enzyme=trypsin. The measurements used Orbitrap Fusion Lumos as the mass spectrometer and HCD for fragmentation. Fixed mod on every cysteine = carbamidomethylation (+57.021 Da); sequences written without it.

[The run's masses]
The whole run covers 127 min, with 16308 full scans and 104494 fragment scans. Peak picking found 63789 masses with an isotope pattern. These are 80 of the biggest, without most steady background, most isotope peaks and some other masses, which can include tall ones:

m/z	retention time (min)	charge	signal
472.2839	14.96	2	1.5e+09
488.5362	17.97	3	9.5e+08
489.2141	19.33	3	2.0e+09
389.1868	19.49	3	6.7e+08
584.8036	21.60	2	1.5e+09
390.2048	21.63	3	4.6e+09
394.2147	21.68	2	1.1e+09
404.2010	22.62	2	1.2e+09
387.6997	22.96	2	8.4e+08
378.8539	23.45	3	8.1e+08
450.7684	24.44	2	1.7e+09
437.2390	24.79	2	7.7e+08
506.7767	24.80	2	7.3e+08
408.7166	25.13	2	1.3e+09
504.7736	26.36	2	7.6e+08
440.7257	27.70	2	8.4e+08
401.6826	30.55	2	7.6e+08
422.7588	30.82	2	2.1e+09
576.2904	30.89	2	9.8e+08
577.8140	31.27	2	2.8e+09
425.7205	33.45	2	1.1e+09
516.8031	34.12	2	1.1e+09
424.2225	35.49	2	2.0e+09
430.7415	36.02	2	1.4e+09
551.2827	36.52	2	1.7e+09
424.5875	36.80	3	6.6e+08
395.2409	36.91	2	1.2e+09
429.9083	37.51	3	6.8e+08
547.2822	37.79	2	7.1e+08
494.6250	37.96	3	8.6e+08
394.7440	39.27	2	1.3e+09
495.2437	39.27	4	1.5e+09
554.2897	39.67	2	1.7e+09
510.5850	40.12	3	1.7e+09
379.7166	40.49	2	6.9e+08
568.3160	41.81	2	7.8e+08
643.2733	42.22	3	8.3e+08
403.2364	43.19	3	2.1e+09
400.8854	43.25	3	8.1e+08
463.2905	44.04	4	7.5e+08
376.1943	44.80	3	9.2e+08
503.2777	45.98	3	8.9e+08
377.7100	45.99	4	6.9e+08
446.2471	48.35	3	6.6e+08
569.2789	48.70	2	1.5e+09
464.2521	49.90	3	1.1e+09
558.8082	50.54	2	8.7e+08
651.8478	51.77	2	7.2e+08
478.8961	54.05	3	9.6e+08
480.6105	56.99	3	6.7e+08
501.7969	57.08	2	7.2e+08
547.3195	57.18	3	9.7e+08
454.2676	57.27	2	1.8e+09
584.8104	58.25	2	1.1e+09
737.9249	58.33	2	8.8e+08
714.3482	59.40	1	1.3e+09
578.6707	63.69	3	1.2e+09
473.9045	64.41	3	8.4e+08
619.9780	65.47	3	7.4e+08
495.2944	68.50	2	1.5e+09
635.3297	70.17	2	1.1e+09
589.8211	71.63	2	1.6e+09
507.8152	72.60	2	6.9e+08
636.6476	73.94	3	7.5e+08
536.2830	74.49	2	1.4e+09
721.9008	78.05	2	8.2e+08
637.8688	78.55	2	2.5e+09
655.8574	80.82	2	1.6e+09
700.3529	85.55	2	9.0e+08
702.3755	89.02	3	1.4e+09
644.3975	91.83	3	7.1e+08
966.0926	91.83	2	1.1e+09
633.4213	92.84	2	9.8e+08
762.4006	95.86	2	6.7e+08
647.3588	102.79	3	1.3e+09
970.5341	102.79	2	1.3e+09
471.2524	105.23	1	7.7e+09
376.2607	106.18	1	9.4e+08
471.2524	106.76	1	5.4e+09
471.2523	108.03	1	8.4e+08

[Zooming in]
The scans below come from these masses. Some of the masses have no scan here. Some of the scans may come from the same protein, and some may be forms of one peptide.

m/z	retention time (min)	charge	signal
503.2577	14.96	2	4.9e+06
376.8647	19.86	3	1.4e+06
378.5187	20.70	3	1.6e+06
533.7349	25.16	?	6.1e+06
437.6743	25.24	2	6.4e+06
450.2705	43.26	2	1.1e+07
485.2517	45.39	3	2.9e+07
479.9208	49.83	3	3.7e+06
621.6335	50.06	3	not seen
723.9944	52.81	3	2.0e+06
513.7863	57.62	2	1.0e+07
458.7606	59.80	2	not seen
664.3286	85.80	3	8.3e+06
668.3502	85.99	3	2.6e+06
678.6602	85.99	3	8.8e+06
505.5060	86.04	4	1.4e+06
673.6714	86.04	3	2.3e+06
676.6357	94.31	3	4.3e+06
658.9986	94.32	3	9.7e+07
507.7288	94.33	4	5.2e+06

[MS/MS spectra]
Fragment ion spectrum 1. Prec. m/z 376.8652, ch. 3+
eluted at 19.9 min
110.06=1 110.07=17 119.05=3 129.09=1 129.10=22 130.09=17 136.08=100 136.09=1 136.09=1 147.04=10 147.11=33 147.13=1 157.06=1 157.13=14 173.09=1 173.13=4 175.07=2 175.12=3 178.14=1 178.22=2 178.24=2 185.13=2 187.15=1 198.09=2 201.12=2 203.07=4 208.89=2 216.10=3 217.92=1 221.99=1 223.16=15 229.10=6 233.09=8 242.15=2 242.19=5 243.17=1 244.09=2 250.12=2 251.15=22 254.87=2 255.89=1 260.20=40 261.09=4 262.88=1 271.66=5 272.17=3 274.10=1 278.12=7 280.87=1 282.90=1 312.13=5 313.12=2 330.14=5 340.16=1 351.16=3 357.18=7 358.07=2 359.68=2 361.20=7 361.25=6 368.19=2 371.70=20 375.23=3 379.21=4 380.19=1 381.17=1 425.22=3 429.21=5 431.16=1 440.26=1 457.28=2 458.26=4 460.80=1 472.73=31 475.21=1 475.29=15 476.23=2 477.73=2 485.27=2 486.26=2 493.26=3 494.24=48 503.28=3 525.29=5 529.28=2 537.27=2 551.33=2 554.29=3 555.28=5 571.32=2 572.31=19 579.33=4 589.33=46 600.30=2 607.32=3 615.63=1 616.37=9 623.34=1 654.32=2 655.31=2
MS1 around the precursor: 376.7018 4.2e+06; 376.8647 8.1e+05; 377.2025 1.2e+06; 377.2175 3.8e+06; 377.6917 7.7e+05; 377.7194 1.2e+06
Identified fragments:
- 175.12: y1 +R
- 272.17: y2 +P
- 271.66: y5^2+ +GGR
- 371.70: y7^2+ +AE
- 472.73: y9^2+ +SD
- 529.28: y10^2+ +L
- 185.13: b2 +AL
- 429.21: b9^2+
- 525.29: y5-17
- 157.13: a2
Proposed peptides:
  ALSDAEGGRPR, 0.90

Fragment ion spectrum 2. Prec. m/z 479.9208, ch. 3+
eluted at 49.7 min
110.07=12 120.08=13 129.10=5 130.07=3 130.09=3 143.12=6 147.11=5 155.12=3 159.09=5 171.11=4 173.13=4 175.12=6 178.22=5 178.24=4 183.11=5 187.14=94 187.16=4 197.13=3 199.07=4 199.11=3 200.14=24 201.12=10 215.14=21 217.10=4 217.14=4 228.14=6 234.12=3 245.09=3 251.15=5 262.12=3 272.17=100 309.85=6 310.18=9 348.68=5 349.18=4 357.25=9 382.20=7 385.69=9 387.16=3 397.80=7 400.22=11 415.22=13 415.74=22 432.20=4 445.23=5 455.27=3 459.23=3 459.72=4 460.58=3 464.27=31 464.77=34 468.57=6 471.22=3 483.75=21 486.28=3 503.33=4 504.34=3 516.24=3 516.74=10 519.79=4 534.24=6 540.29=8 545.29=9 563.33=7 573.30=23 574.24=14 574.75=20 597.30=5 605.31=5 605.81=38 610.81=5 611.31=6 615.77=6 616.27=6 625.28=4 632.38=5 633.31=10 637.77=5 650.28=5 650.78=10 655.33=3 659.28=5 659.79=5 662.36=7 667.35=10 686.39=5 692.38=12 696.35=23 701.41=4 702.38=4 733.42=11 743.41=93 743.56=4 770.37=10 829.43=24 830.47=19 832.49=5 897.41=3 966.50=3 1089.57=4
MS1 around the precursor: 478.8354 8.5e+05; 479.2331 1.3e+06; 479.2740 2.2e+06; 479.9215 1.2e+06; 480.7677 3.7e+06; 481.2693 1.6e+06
Identified fragments:
- 175.12: y1 +R
- 563.33: y4 +FLQ
- 692.38: y5 +E
- 829.43: y6 +H
- 415.22: y6^2+
- 966.50: y7 +H
- 483.75: y7^2+
- 540.29: y8^2+ +L
- 605.81: y9^2+ +M
- 662.36: y10^2+ +L
- 228.14: b2 +NL
- 597.30: y9-17^2+
- 200.14: a2
- 110.07: H immonium
- 120.08: F immonium
Proposed peptides:
  NLMLHHEFLQR, 0.99

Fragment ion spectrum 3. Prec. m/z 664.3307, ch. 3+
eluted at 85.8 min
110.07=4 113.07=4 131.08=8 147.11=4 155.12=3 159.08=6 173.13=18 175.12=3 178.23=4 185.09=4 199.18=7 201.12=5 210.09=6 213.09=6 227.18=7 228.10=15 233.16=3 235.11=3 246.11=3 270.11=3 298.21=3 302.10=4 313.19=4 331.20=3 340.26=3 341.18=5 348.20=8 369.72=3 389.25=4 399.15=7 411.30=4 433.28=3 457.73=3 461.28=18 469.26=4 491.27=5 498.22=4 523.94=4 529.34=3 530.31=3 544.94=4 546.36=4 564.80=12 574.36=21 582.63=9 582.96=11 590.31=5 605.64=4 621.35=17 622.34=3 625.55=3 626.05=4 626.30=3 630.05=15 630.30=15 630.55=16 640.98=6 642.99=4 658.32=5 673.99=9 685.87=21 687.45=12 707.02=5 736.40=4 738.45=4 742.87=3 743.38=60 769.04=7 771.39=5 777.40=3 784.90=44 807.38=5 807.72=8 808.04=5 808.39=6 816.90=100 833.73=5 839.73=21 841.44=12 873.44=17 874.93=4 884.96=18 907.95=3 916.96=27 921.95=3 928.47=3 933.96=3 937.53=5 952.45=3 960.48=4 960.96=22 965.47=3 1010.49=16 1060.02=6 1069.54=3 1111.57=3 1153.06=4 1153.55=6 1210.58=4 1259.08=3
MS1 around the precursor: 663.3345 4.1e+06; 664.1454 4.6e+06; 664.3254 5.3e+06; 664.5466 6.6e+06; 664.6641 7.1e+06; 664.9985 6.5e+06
Identified fragments:
- 175.12: y1 +R
- 738.45: y5
- 369.72: y5^2+
- 491.27: y7^2+ +QD
- 564.80: y8^2+ +F
- 621.35: y9^2+ +L
- 685.87: y10^2+ +E
- 743.38: y11^2+ +D
- 816.90: y12^2+ +M(+15.99)
- 873.44: y13^2+ +I
- 582.63: y13^3+
- 916.96: y14^2+ +S
- 960.48: y15^2+ +S
- 159.08: b2 +AS
- 246.11: b3 +S
- 1111.57: y8-17
- 784.90: y12-64^2+
- 808.39: y12-17^2+
- 841.44: y13-64^2+
- 884.96: y14-64^2+
- 907.95: y14-18^2+
- 928.47: y15-64^2+
- 228.10: b3-18
- 341.18: b4-18
- 131.08: a2
- 642.99: prec-64^3+
- 658.32: prec-18^3+
- 582.96: y13^3+ 13C
Proposed peptides:
  ASSIM(+15.99)DELFQDRFFLR, 0.99

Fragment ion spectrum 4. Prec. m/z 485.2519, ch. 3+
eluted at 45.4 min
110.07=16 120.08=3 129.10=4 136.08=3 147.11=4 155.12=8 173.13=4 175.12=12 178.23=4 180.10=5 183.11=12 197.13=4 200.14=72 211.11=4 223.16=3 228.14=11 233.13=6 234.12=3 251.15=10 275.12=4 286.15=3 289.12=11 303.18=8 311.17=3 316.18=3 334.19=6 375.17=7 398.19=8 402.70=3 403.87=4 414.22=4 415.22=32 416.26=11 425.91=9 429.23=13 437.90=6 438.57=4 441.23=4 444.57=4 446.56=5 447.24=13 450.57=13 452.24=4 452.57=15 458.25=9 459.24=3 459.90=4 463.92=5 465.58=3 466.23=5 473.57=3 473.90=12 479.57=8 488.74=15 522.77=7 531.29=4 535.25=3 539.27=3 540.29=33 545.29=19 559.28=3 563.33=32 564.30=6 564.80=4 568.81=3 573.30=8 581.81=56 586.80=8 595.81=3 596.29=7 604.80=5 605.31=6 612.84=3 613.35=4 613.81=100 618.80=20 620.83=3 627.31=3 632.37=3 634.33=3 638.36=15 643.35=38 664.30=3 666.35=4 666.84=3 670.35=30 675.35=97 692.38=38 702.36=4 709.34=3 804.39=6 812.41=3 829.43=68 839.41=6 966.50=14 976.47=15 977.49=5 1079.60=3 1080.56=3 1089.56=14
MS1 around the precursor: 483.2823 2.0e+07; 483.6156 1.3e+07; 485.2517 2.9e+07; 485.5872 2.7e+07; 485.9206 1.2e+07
Relative to scan 2, the neutral mass is about 15.99 Da heavier. Shared peaks include scan 2's b2, y1, y4, y5, y6, y6^2+, y7 and y8^2+. Moved by the same mass, divided by the ion's charge: that scan's y9^2+ to 613.81, y10^2+ to 670.35.
Identified fragments:
- 175.12: y1 +R
- 303.18: y2 +Q
- 416.26: y3 +L
- 563.33: y4 +F
- 692.38: y5 +E
- 829.43: y6 +H
- 415.22: y6^2+
- 966.50: y7 +H
- 540.29: y8^2+ +L
- 613.81: y9^2+ +M(+15.99)
- 670.35: y10^2+ +L
- 447.24: y10^3+
- 228.14: b2 +NL
- 375.17: b3 +M(+15.99)
- 286.15: y2-17
- 675.35: y5-17
- 812.41: y6-17
- 531.29: y8-18^2+
- 581.81: y9-64^2+
- 604.80: y9-18^2+
- 638.36: y10-64^2+
- 211.11: b2-17
- 311.17: b3-64
- 200.14: a2
- 463.92: prec-64^3+
- 479.57: prec-17^3+
- 223.16: int LH-28
- 251.15: int LH
- 275.12: int HH
- 398.19: int M(+15.99)LH
- 535.25: int M(+15.99)LHH
- 110.07: H immonium
- 120.08: F immonium
- 605.31: y9-18^2+ 13C
Proposed peptides:
  NLM(+15.99)LHHEFLQR, 0.99

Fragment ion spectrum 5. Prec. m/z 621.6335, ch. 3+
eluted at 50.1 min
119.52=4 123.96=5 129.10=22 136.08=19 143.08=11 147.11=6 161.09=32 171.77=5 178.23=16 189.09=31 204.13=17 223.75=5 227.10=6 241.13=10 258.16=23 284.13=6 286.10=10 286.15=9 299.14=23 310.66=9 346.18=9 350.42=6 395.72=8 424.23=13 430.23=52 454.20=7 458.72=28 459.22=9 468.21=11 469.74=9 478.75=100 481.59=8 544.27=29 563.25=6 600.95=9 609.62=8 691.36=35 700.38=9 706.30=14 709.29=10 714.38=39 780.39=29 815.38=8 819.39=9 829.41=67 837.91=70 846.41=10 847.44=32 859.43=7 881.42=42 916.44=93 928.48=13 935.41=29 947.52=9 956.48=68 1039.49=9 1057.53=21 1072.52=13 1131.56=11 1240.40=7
Identified fragments:
- 147.11: y1 +K
- 204.13: y2 +G
- 430.23: y4 +PE
- 544.27: y5 +N
- 714.38: y7 +GL
- 829.41: y8 +D
- 928.48: y9 +V
- 1057.53: y10 +E
- 700.38: y13^2+ +TLK
- 780.39: y14^2+ +C
- 837.91: y15^2+ +D
- 881.42: y16^2+ +S
- 189.09: b2 +TS
- 935.41: b8
- 468.21: b8^2+
- 129.10: y1-18
- 286.10: b3-18
- 161.09: a2
- 227.10: int PE
Proposed peptides:
  TSDCTLKEVDGLNPEGK, 0.99
Likely co-fragmented peptide: HVSPAGAAVGVPLSEDEAR (3+), giving b8 691.36, y6 706.30, y7 819.39, b10 847.44, y8 916.44

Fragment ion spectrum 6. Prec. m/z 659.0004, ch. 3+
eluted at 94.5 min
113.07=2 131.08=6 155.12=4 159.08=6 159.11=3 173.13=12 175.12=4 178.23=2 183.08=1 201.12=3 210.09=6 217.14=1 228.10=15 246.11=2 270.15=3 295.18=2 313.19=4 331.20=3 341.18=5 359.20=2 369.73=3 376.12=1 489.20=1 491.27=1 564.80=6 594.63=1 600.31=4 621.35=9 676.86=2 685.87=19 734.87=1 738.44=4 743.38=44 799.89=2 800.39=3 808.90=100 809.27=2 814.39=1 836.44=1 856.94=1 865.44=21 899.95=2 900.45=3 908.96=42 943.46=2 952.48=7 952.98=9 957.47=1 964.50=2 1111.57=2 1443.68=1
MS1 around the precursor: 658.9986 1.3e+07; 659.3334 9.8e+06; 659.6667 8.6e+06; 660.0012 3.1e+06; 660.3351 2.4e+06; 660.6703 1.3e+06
Compared with scan 3, the neutral mass is about 15.99 Da lighter. Shared peaks include that scan's y1, y5, y5^2+, y7^2+, y8^2+, y9^2+, y10^2+ and y11^2+. Shifted by that mass, divided by the ion's charge: scan 3's y12^2+ to 808.90, y13^2+ to 865.44, y14^2+ to 908.96, y15^2+ to 952.48.
Identified fragments:
- 175.12: y1 +R
- 738.44: y5
- 369.73: y5^2+
- 491.27: y7^2+ +QD
- 564.80: y8^2+ +F
- 621.35: y9^2+ +L
- 685.87: y10^2+ +E
- 743.38: y11^2+ +D
- 808.90: y12^2+ +M
- 865.44: y13^2+ +I
- 908.96: y14^2+ +S
- 952.48: y15^2+ +S
- 159.08: b2 +AS
- 246.11: b3 +S
- 359.20: b4 +I
- 964.50: y7-17
- 1111.57: y8-17
- 676.86: y10-18^2+
- 734.87: y11-17^2+
- 799.89: y12-18^2+
- 800.39: y12-17^2+
- 856.94: y13-17^2+
- 899.95: y14-18^2+
- 900.45: y14-17^2+
- 943.46: y15-18^2+
- 228.10: b3-18
- 341.18: b4-18
- 131.08: a2
- 331.20: a4
- 173.13: int SI-28
- 201.12: int SI
- 376.12: int MDE
- 489.20: int IMDE
- 952.98: y15^2+ 13C
Proposed peptides:
  ASSIMDELFQDRFFLR, 0.99

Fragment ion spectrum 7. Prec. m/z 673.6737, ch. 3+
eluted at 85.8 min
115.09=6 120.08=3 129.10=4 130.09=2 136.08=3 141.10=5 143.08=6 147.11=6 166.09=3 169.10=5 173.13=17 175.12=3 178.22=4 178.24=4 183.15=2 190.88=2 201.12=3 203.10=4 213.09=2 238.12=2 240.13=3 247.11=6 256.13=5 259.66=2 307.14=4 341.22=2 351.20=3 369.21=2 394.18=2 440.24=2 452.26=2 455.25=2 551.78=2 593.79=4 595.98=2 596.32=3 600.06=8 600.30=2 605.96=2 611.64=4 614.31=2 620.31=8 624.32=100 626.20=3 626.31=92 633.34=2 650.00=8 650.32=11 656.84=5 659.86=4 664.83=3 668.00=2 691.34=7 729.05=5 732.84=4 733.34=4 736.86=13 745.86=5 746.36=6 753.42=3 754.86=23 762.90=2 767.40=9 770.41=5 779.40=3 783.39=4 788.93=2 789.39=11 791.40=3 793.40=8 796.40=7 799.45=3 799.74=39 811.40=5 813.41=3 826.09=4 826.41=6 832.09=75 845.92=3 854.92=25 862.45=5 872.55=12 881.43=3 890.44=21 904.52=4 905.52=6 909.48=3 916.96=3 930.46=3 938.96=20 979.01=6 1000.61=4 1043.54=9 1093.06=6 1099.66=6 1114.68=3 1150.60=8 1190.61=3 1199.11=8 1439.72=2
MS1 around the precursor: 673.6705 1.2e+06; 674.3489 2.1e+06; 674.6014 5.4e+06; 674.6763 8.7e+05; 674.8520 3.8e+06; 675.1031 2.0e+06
Identified fragments:
- 147.11: y1 +K
- 307.14: y2 +C
- 691.34: y6
- 754.86: y13^2+
- 811.40: y14^2+ +I
- 854.92: y15^2+ +S
- 890.44: y16^2+ +A
- 938.96: y17^2+ +P
- 626.31: y17^3+
- 143.08: b2 +AA
- 240.13: b3 +P
- 129.10: y1-18
- 130.09: y1-17
- 745.86: y13-18^2+
- 845.92: y15-18^2+
- 881.43: y16-18^2+
- 930.46: y17-17^2+
- 115.09: a2
- 668.00: prec-17^3+
- 120.08: F immonium
- 746.36: y13-18^2+ 13C
Proposed peptides:
  AAPASIPPFPVLEPVTSCK + a potassium ion in place of a proton (+37.956 Da) (site open), 0.90

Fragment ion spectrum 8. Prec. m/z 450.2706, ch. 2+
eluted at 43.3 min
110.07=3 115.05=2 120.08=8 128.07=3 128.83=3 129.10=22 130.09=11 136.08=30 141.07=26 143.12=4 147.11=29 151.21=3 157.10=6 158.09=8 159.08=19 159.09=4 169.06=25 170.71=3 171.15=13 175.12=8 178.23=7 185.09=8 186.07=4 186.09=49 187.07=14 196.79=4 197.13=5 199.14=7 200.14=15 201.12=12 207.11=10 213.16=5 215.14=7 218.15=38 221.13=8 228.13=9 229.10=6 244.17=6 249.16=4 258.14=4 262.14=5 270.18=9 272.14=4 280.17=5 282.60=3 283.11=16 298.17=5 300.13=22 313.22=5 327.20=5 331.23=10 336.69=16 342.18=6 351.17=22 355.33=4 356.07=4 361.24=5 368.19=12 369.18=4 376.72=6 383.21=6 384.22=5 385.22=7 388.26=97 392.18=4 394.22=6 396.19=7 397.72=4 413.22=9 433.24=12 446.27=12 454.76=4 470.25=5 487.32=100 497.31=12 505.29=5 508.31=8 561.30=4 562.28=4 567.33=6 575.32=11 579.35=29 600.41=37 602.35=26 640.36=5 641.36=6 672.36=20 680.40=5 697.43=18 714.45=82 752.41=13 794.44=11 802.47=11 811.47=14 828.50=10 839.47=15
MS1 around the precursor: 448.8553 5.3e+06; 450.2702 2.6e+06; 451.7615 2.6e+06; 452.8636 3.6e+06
Identified fragments:
- 147.11: y1 +K
- 218.15: y2 +A
- 331.23: y3 +L
- 388.26: y4 +G
- 487.32: y5 +V
- 244.17: y5^2+
- 600.41: y6 +L
- 714.45: y7 +N
- 828.50: y8 +N
- 186.09: b2 +AN
- 300.13: b3 +N
- 413.22: b4 +L
- 129.10: y1-18
- 130.09: y1-17
- 200.14: y2-18
- 201.12: y2-17
- 313.22: y3-18
- 697.43: y7-17
- 811.47: y8-17
- 169.06: b2-17
- 283.11: b3-17
- 396.19: b4-17
- 158.09: a2
- 272.14: a3
- 385.22: a4
- 157.10: int VG
- 213.16: int LV
- 228.13: int NL
- 229.10: int NN
- 270.18: int LVG
- 327.20: int NLV
- 342.18: int NNL
- 384.22: int NLVG
Proposed peptides:
  ANNLVGLAK, 0.99

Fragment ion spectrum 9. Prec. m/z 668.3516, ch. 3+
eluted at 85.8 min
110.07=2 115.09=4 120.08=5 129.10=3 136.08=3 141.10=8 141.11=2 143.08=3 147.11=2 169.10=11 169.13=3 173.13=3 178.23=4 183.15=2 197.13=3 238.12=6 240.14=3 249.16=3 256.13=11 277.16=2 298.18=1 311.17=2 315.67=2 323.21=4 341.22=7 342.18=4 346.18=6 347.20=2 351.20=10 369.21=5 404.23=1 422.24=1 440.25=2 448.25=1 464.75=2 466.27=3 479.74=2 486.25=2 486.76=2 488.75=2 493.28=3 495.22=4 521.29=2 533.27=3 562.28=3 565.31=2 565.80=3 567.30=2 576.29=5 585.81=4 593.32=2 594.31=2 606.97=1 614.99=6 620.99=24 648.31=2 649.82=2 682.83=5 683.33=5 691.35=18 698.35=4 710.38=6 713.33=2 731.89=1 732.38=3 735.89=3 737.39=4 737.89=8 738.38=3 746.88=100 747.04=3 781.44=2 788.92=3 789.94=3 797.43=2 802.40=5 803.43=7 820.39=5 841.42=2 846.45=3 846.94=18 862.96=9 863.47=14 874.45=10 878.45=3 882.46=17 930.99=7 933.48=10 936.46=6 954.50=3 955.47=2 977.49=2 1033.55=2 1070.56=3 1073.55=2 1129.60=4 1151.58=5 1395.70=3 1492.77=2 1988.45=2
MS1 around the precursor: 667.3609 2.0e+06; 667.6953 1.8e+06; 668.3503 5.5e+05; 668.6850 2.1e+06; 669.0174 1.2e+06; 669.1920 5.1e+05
Identified fragments: no ion series assigned
Proposed peptides: no confident match

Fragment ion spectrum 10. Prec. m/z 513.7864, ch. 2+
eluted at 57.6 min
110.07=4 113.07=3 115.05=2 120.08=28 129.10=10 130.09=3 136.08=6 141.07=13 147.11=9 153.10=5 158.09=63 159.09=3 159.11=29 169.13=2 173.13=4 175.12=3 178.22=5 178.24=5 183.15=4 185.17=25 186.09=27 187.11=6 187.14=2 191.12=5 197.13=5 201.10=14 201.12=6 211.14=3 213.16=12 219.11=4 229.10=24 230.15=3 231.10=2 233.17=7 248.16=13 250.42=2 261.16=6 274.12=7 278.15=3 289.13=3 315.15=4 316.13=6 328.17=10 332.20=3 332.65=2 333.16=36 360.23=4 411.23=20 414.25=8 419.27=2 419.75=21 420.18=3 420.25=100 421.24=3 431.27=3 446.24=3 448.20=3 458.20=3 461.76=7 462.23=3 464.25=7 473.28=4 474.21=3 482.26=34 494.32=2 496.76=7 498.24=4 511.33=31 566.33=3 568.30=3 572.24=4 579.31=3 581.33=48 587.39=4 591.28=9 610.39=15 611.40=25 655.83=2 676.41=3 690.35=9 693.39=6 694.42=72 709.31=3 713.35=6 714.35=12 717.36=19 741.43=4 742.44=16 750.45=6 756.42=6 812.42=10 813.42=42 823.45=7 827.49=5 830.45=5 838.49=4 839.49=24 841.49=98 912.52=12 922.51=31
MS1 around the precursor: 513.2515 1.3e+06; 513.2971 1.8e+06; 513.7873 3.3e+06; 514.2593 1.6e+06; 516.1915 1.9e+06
Identified fragments:
- 147.11: y1 +K
- 248.16: y2 +T
- 411.23: y3 +Y
- 482.26: y4 +A
- 581.33: y5 +V
- 694.42: y6 +L
- 841.49: y7 +F
- 421.24: y7^2+
- 912.52: y8 +A
- 186.09: b2 +NA
- 333.16: b3 +F
- 446.24: b4 +L
- 129.10: y1-18
- 130.09: y1-17
- 230.15: y2-18
- 464.25: y4-18
- 676.41: y6-18
- 315.15: b3-18
- 316.13: b3-17
- 158.09: a2
- 185.17: int LV-28
- 191.12: int AF-28
- 213.16: int LV
- 219.11: int AF
- 233.17: int FL-28
- 261.16: int FL
- 332.20: int AFL
- 360.23: int FLV
- 120.08: F immonium
- 136.08: Y immonium
Proposed peptides:
  NAFLVAYTK, 0.99

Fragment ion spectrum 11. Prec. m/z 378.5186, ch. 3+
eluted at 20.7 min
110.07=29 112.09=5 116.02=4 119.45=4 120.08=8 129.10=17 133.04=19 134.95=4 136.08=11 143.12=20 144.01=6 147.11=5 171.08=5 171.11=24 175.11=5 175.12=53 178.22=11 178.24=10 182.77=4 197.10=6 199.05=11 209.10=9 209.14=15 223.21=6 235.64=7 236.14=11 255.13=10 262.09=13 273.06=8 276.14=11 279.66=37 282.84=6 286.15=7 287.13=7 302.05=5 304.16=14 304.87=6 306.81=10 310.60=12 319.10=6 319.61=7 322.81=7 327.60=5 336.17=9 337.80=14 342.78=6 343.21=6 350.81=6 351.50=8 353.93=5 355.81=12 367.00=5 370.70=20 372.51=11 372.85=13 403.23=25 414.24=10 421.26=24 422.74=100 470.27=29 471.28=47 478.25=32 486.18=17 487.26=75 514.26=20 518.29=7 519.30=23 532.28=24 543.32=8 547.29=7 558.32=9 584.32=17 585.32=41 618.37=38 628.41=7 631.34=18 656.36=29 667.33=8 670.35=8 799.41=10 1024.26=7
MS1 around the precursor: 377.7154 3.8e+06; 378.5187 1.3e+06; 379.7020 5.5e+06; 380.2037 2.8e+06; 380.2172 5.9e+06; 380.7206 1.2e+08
Identified fragments:
- 175.12: y1 +R
- 304.16: y2 +E
- 403.23: y3 +V
- 532.28: y4 +E
- 631.34: y5 +V
- 422.74: y7^2+ +GR
- 487.26: y8^2+ +E
- 286.15: y2-18
- 287.13: y2-17
- 514.26: y4-18
- 478.25: y8-18^2+
- 486.18: b4-17
- 133.04: a1
- 262.09: a2
- 112.09: R-17 immonium
Proposed peptides:
  CEGRVEVER, 0.99

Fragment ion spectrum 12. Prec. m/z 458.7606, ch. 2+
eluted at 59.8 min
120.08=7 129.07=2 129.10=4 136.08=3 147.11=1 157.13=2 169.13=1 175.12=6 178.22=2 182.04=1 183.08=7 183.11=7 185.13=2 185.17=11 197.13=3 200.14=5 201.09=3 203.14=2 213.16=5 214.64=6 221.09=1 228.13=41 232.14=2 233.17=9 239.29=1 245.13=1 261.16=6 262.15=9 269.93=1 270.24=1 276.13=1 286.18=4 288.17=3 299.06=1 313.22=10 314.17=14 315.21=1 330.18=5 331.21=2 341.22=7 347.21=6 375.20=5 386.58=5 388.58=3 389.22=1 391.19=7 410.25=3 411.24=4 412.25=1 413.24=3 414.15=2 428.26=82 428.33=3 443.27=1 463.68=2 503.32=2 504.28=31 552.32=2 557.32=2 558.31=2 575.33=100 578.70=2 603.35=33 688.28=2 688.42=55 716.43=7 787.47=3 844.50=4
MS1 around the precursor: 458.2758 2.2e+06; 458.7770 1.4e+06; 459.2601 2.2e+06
Identified fragments:
- 175.12: y1 +R
- 262.15: y2 +S
- 391.19: y3 +E
- 504.28: y4 +L
- 603.35: y5 +V
- 716.43: y6 +L
- 787.47: y7 +A
- 201.09: b2 +(+42.01)-SA
- 314.17: b3 +L
- 413.24: b4 +V
- 245.13: y2-17
- 183.08: b2-18
- 286.18: a3
Proposed peptides:
  (+42.01)-SALVLESR, 0.99
Likely co-fragmented peptide: AGVIFPVGR (2+), giving b2 129.07, b3 228.13, y2 232.14, y3 331.21, b4 341.22, y4 428.26, y5 575.33, y6 688.42, y8 844.50

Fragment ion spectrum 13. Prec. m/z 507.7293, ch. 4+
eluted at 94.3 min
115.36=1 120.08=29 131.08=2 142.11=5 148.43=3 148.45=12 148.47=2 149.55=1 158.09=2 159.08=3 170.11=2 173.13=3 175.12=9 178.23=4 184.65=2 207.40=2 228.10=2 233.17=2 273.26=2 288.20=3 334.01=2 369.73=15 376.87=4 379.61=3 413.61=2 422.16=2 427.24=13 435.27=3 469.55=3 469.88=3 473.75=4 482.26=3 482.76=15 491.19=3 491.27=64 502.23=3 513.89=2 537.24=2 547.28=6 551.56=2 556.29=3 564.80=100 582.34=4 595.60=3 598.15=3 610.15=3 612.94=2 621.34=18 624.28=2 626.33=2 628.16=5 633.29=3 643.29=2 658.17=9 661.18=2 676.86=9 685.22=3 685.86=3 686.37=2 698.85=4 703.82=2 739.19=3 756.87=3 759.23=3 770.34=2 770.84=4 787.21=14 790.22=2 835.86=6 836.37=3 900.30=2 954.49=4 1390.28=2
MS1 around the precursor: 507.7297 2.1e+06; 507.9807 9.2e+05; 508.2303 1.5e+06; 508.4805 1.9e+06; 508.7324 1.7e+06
Compared with scan 6, the neutral mass is about 52.91 Da heavier. Shared peaks include that scan's b2, y1, y5^2+, y7^2+, y8^2+, y9^2+ and y10^2+.
Identified fragments:
- 175.12: y1 +R
- 288.20: y2 +L
- 435.27: y3 +F
- 582.34: y4 +F
- 369.73: y5^2+ +R
- 427.24: y6^2+ +D
- 491.27: y7^2+ +Q
- 564.80: y8^2+ +F
- 376.87: y8^3+
- 621.34: y9^2+ +L
- 685.86: y10^2+ +E
- 159.08: b2 +AS
- 658.17: b6
- 787.21: b7 +E
- 900.30: b8 +L
- 158.09: y1-17
- 482.26: y7-18^2+
- 482.76: y7-17^2+
- 556.29: y8-17^2+
- 676.86: y10-18^2+
- 228.10: b3-18
- 131.08: a2
- 120.08: F immonium
Proposed peptides:
  ASSIMDELFQDRFFLR, carrying an iron(III) ion in place of three protons (+52.911 Da) at an undetermined site, 0.90

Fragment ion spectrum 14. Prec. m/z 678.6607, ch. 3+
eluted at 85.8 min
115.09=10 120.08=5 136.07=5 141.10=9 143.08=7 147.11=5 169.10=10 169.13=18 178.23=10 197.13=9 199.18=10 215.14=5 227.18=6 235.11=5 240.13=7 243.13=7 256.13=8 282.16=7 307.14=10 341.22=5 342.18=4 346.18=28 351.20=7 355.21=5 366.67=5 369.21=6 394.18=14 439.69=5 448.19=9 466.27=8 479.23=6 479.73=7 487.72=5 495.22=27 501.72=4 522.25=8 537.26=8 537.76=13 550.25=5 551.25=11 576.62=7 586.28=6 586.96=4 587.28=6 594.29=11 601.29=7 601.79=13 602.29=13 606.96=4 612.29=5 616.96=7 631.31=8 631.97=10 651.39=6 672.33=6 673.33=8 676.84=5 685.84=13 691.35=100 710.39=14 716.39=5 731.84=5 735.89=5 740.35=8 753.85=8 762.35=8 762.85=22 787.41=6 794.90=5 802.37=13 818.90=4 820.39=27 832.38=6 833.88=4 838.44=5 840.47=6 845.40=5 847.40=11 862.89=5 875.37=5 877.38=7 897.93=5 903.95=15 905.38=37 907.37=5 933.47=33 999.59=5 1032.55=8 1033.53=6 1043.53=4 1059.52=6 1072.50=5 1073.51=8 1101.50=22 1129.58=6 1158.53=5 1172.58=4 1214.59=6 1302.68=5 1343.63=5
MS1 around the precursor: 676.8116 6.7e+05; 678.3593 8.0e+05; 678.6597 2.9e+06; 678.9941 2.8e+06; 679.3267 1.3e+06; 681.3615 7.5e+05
Identified fragments: no ion series assigned
Proposed peptides: unassigned

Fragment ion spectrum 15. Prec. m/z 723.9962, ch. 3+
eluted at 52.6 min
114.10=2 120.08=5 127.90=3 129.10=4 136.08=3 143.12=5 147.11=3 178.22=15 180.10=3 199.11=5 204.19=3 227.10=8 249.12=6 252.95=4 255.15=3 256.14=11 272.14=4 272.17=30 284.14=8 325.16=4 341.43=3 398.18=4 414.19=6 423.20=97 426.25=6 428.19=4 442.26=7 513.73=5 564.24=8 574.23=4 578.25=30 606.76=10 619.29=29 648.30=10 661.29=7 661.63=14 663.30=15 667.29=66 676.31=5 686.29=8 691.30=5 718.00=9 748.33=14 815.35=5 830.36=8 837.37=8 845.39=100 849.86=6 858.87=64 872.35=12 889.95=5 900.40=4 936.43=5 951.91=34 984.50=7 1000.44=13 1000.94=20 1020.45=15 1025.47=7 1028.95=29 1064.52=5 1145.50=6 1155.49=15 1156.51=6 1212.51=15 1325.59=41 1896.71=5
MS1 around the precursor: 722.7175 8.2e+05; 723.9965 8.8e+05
Identified fragments:
- 272.17: y2 +PR
- 619.29: y5 +SME
- 748.33: y6 +E
- 845.39: y7 +P
- 423.20: y7^2+
- 1145.50: y11
- 830.36: y15^2+
- 858.87: y16^2+ +G
- 951.91: y17^2+ +W
- 1000.44: y18^2+ +P
- 667.29: y18^3+
- 1028.95: y19^2+ +G
- 1025.47: b9
- 1325.59: b13
- 663.30: b13^2+
- 255.15: y2-17
- 414.19: y7-18^2+
- 564.24: y11-18^2+
- 849.86: y16-18^2+
- 143.12: a2
- 718.00: prec-18^3+
- 199.11: int EP-28
- 227.10: int EP
- 256.14: int PW-28
- 284.14: int PW
- 1000.94: y18^2+ 13C
Proposed peptides:
  LGPWGQRDDGGGEPESMEPR, 0.99

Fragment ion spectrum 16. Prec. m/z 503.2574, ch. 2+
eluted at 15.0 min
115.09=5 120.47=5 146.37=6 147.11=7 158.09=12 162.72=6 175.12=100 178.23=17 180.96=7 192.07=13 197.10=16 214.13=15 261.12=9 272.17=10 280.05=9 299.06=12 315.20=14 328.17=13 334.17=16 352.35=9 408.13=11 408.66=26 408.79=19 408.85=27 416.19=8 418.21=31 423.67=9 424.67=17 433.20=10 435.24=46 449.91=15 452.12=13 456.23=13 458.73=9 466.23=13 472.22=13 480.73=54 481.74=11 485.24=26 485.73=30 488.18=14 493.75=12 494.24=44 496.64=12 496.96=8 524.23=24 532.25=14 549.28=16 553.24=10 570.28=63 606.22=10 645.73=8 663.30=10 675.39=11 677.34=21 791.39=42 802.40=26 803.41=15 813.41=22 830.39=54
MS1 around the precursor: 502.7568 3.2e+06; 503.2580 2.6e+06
Identified fragments:
- 175.12: y1 +R
- 435.24: y3 +PY
- 549.28: y4 +N
- 677.34: y5 +Q
- 791.39: y6 +N
- 214.13: b2 +GR
- 328.17: b3 +N
- 456.23: b4 +Q
- 570.28: b5 +N
- 334.17: b6^2+ +P
- 830.39: b7 +Y
- 158.09: y1-17
- 418.21: y3-17
- 532.25: y4-17
- 197.10: b2-17
- 553.24: b5-17
- 802.40: a7
- 493.75: prec-18^2+
- 494.24: prec-17^2+
Proposed peptides:
  GRNQNPYR via the M+1 peak, 0.99

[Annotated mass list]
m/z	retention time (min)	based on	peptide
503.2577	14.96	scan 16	GRNQNPYR via the M+1 peak
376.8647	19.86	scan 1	ALSDAEGGRPR
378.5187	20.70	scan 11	CEGRVEVER
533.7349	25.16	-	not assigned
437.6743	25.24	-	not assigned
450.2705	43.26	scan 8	ANNLVGLAK
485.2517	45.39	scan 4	NLM(+15.99)LHHEFLQR
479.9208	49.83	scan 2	NLMLHHEFLQR
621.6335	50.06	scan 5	TSDCTLKEVDGLNPEGK
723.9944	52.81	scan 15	LGPWGQRDDGGGEPESMEPR
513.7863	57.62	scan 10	NAFLVAYTK
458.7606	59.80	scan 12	(+42.01)-SALVLESR
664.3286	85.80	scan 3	ASSIM(+15.99)DELFQDRFFLR
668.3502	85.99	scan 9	not assigned
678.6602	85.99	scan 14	not assigned
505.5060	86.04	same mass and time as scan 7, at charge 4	AAPASIPPFPVLEPVTSCK + a potassium ion in place of a proton (+37.956 Da) (site open)
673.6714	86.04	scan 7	AAPASIPPFPVLEPVTSCK with a potassium ion in place of a proton (+37.956 Da) (unlocalised)
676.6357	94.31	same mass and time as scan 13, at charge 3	ASSIMDELFQDRFFLR plus an iron(III) ion in place of three protons (+52.911 Da), site not determined
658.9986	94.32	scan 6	ASSIMDELFQDRFFLR
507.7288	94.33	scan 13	ASSIMDELFQDRFFLR and an iron(III) ion in place of three protons (+52.911 Da), position not fixed by the fragments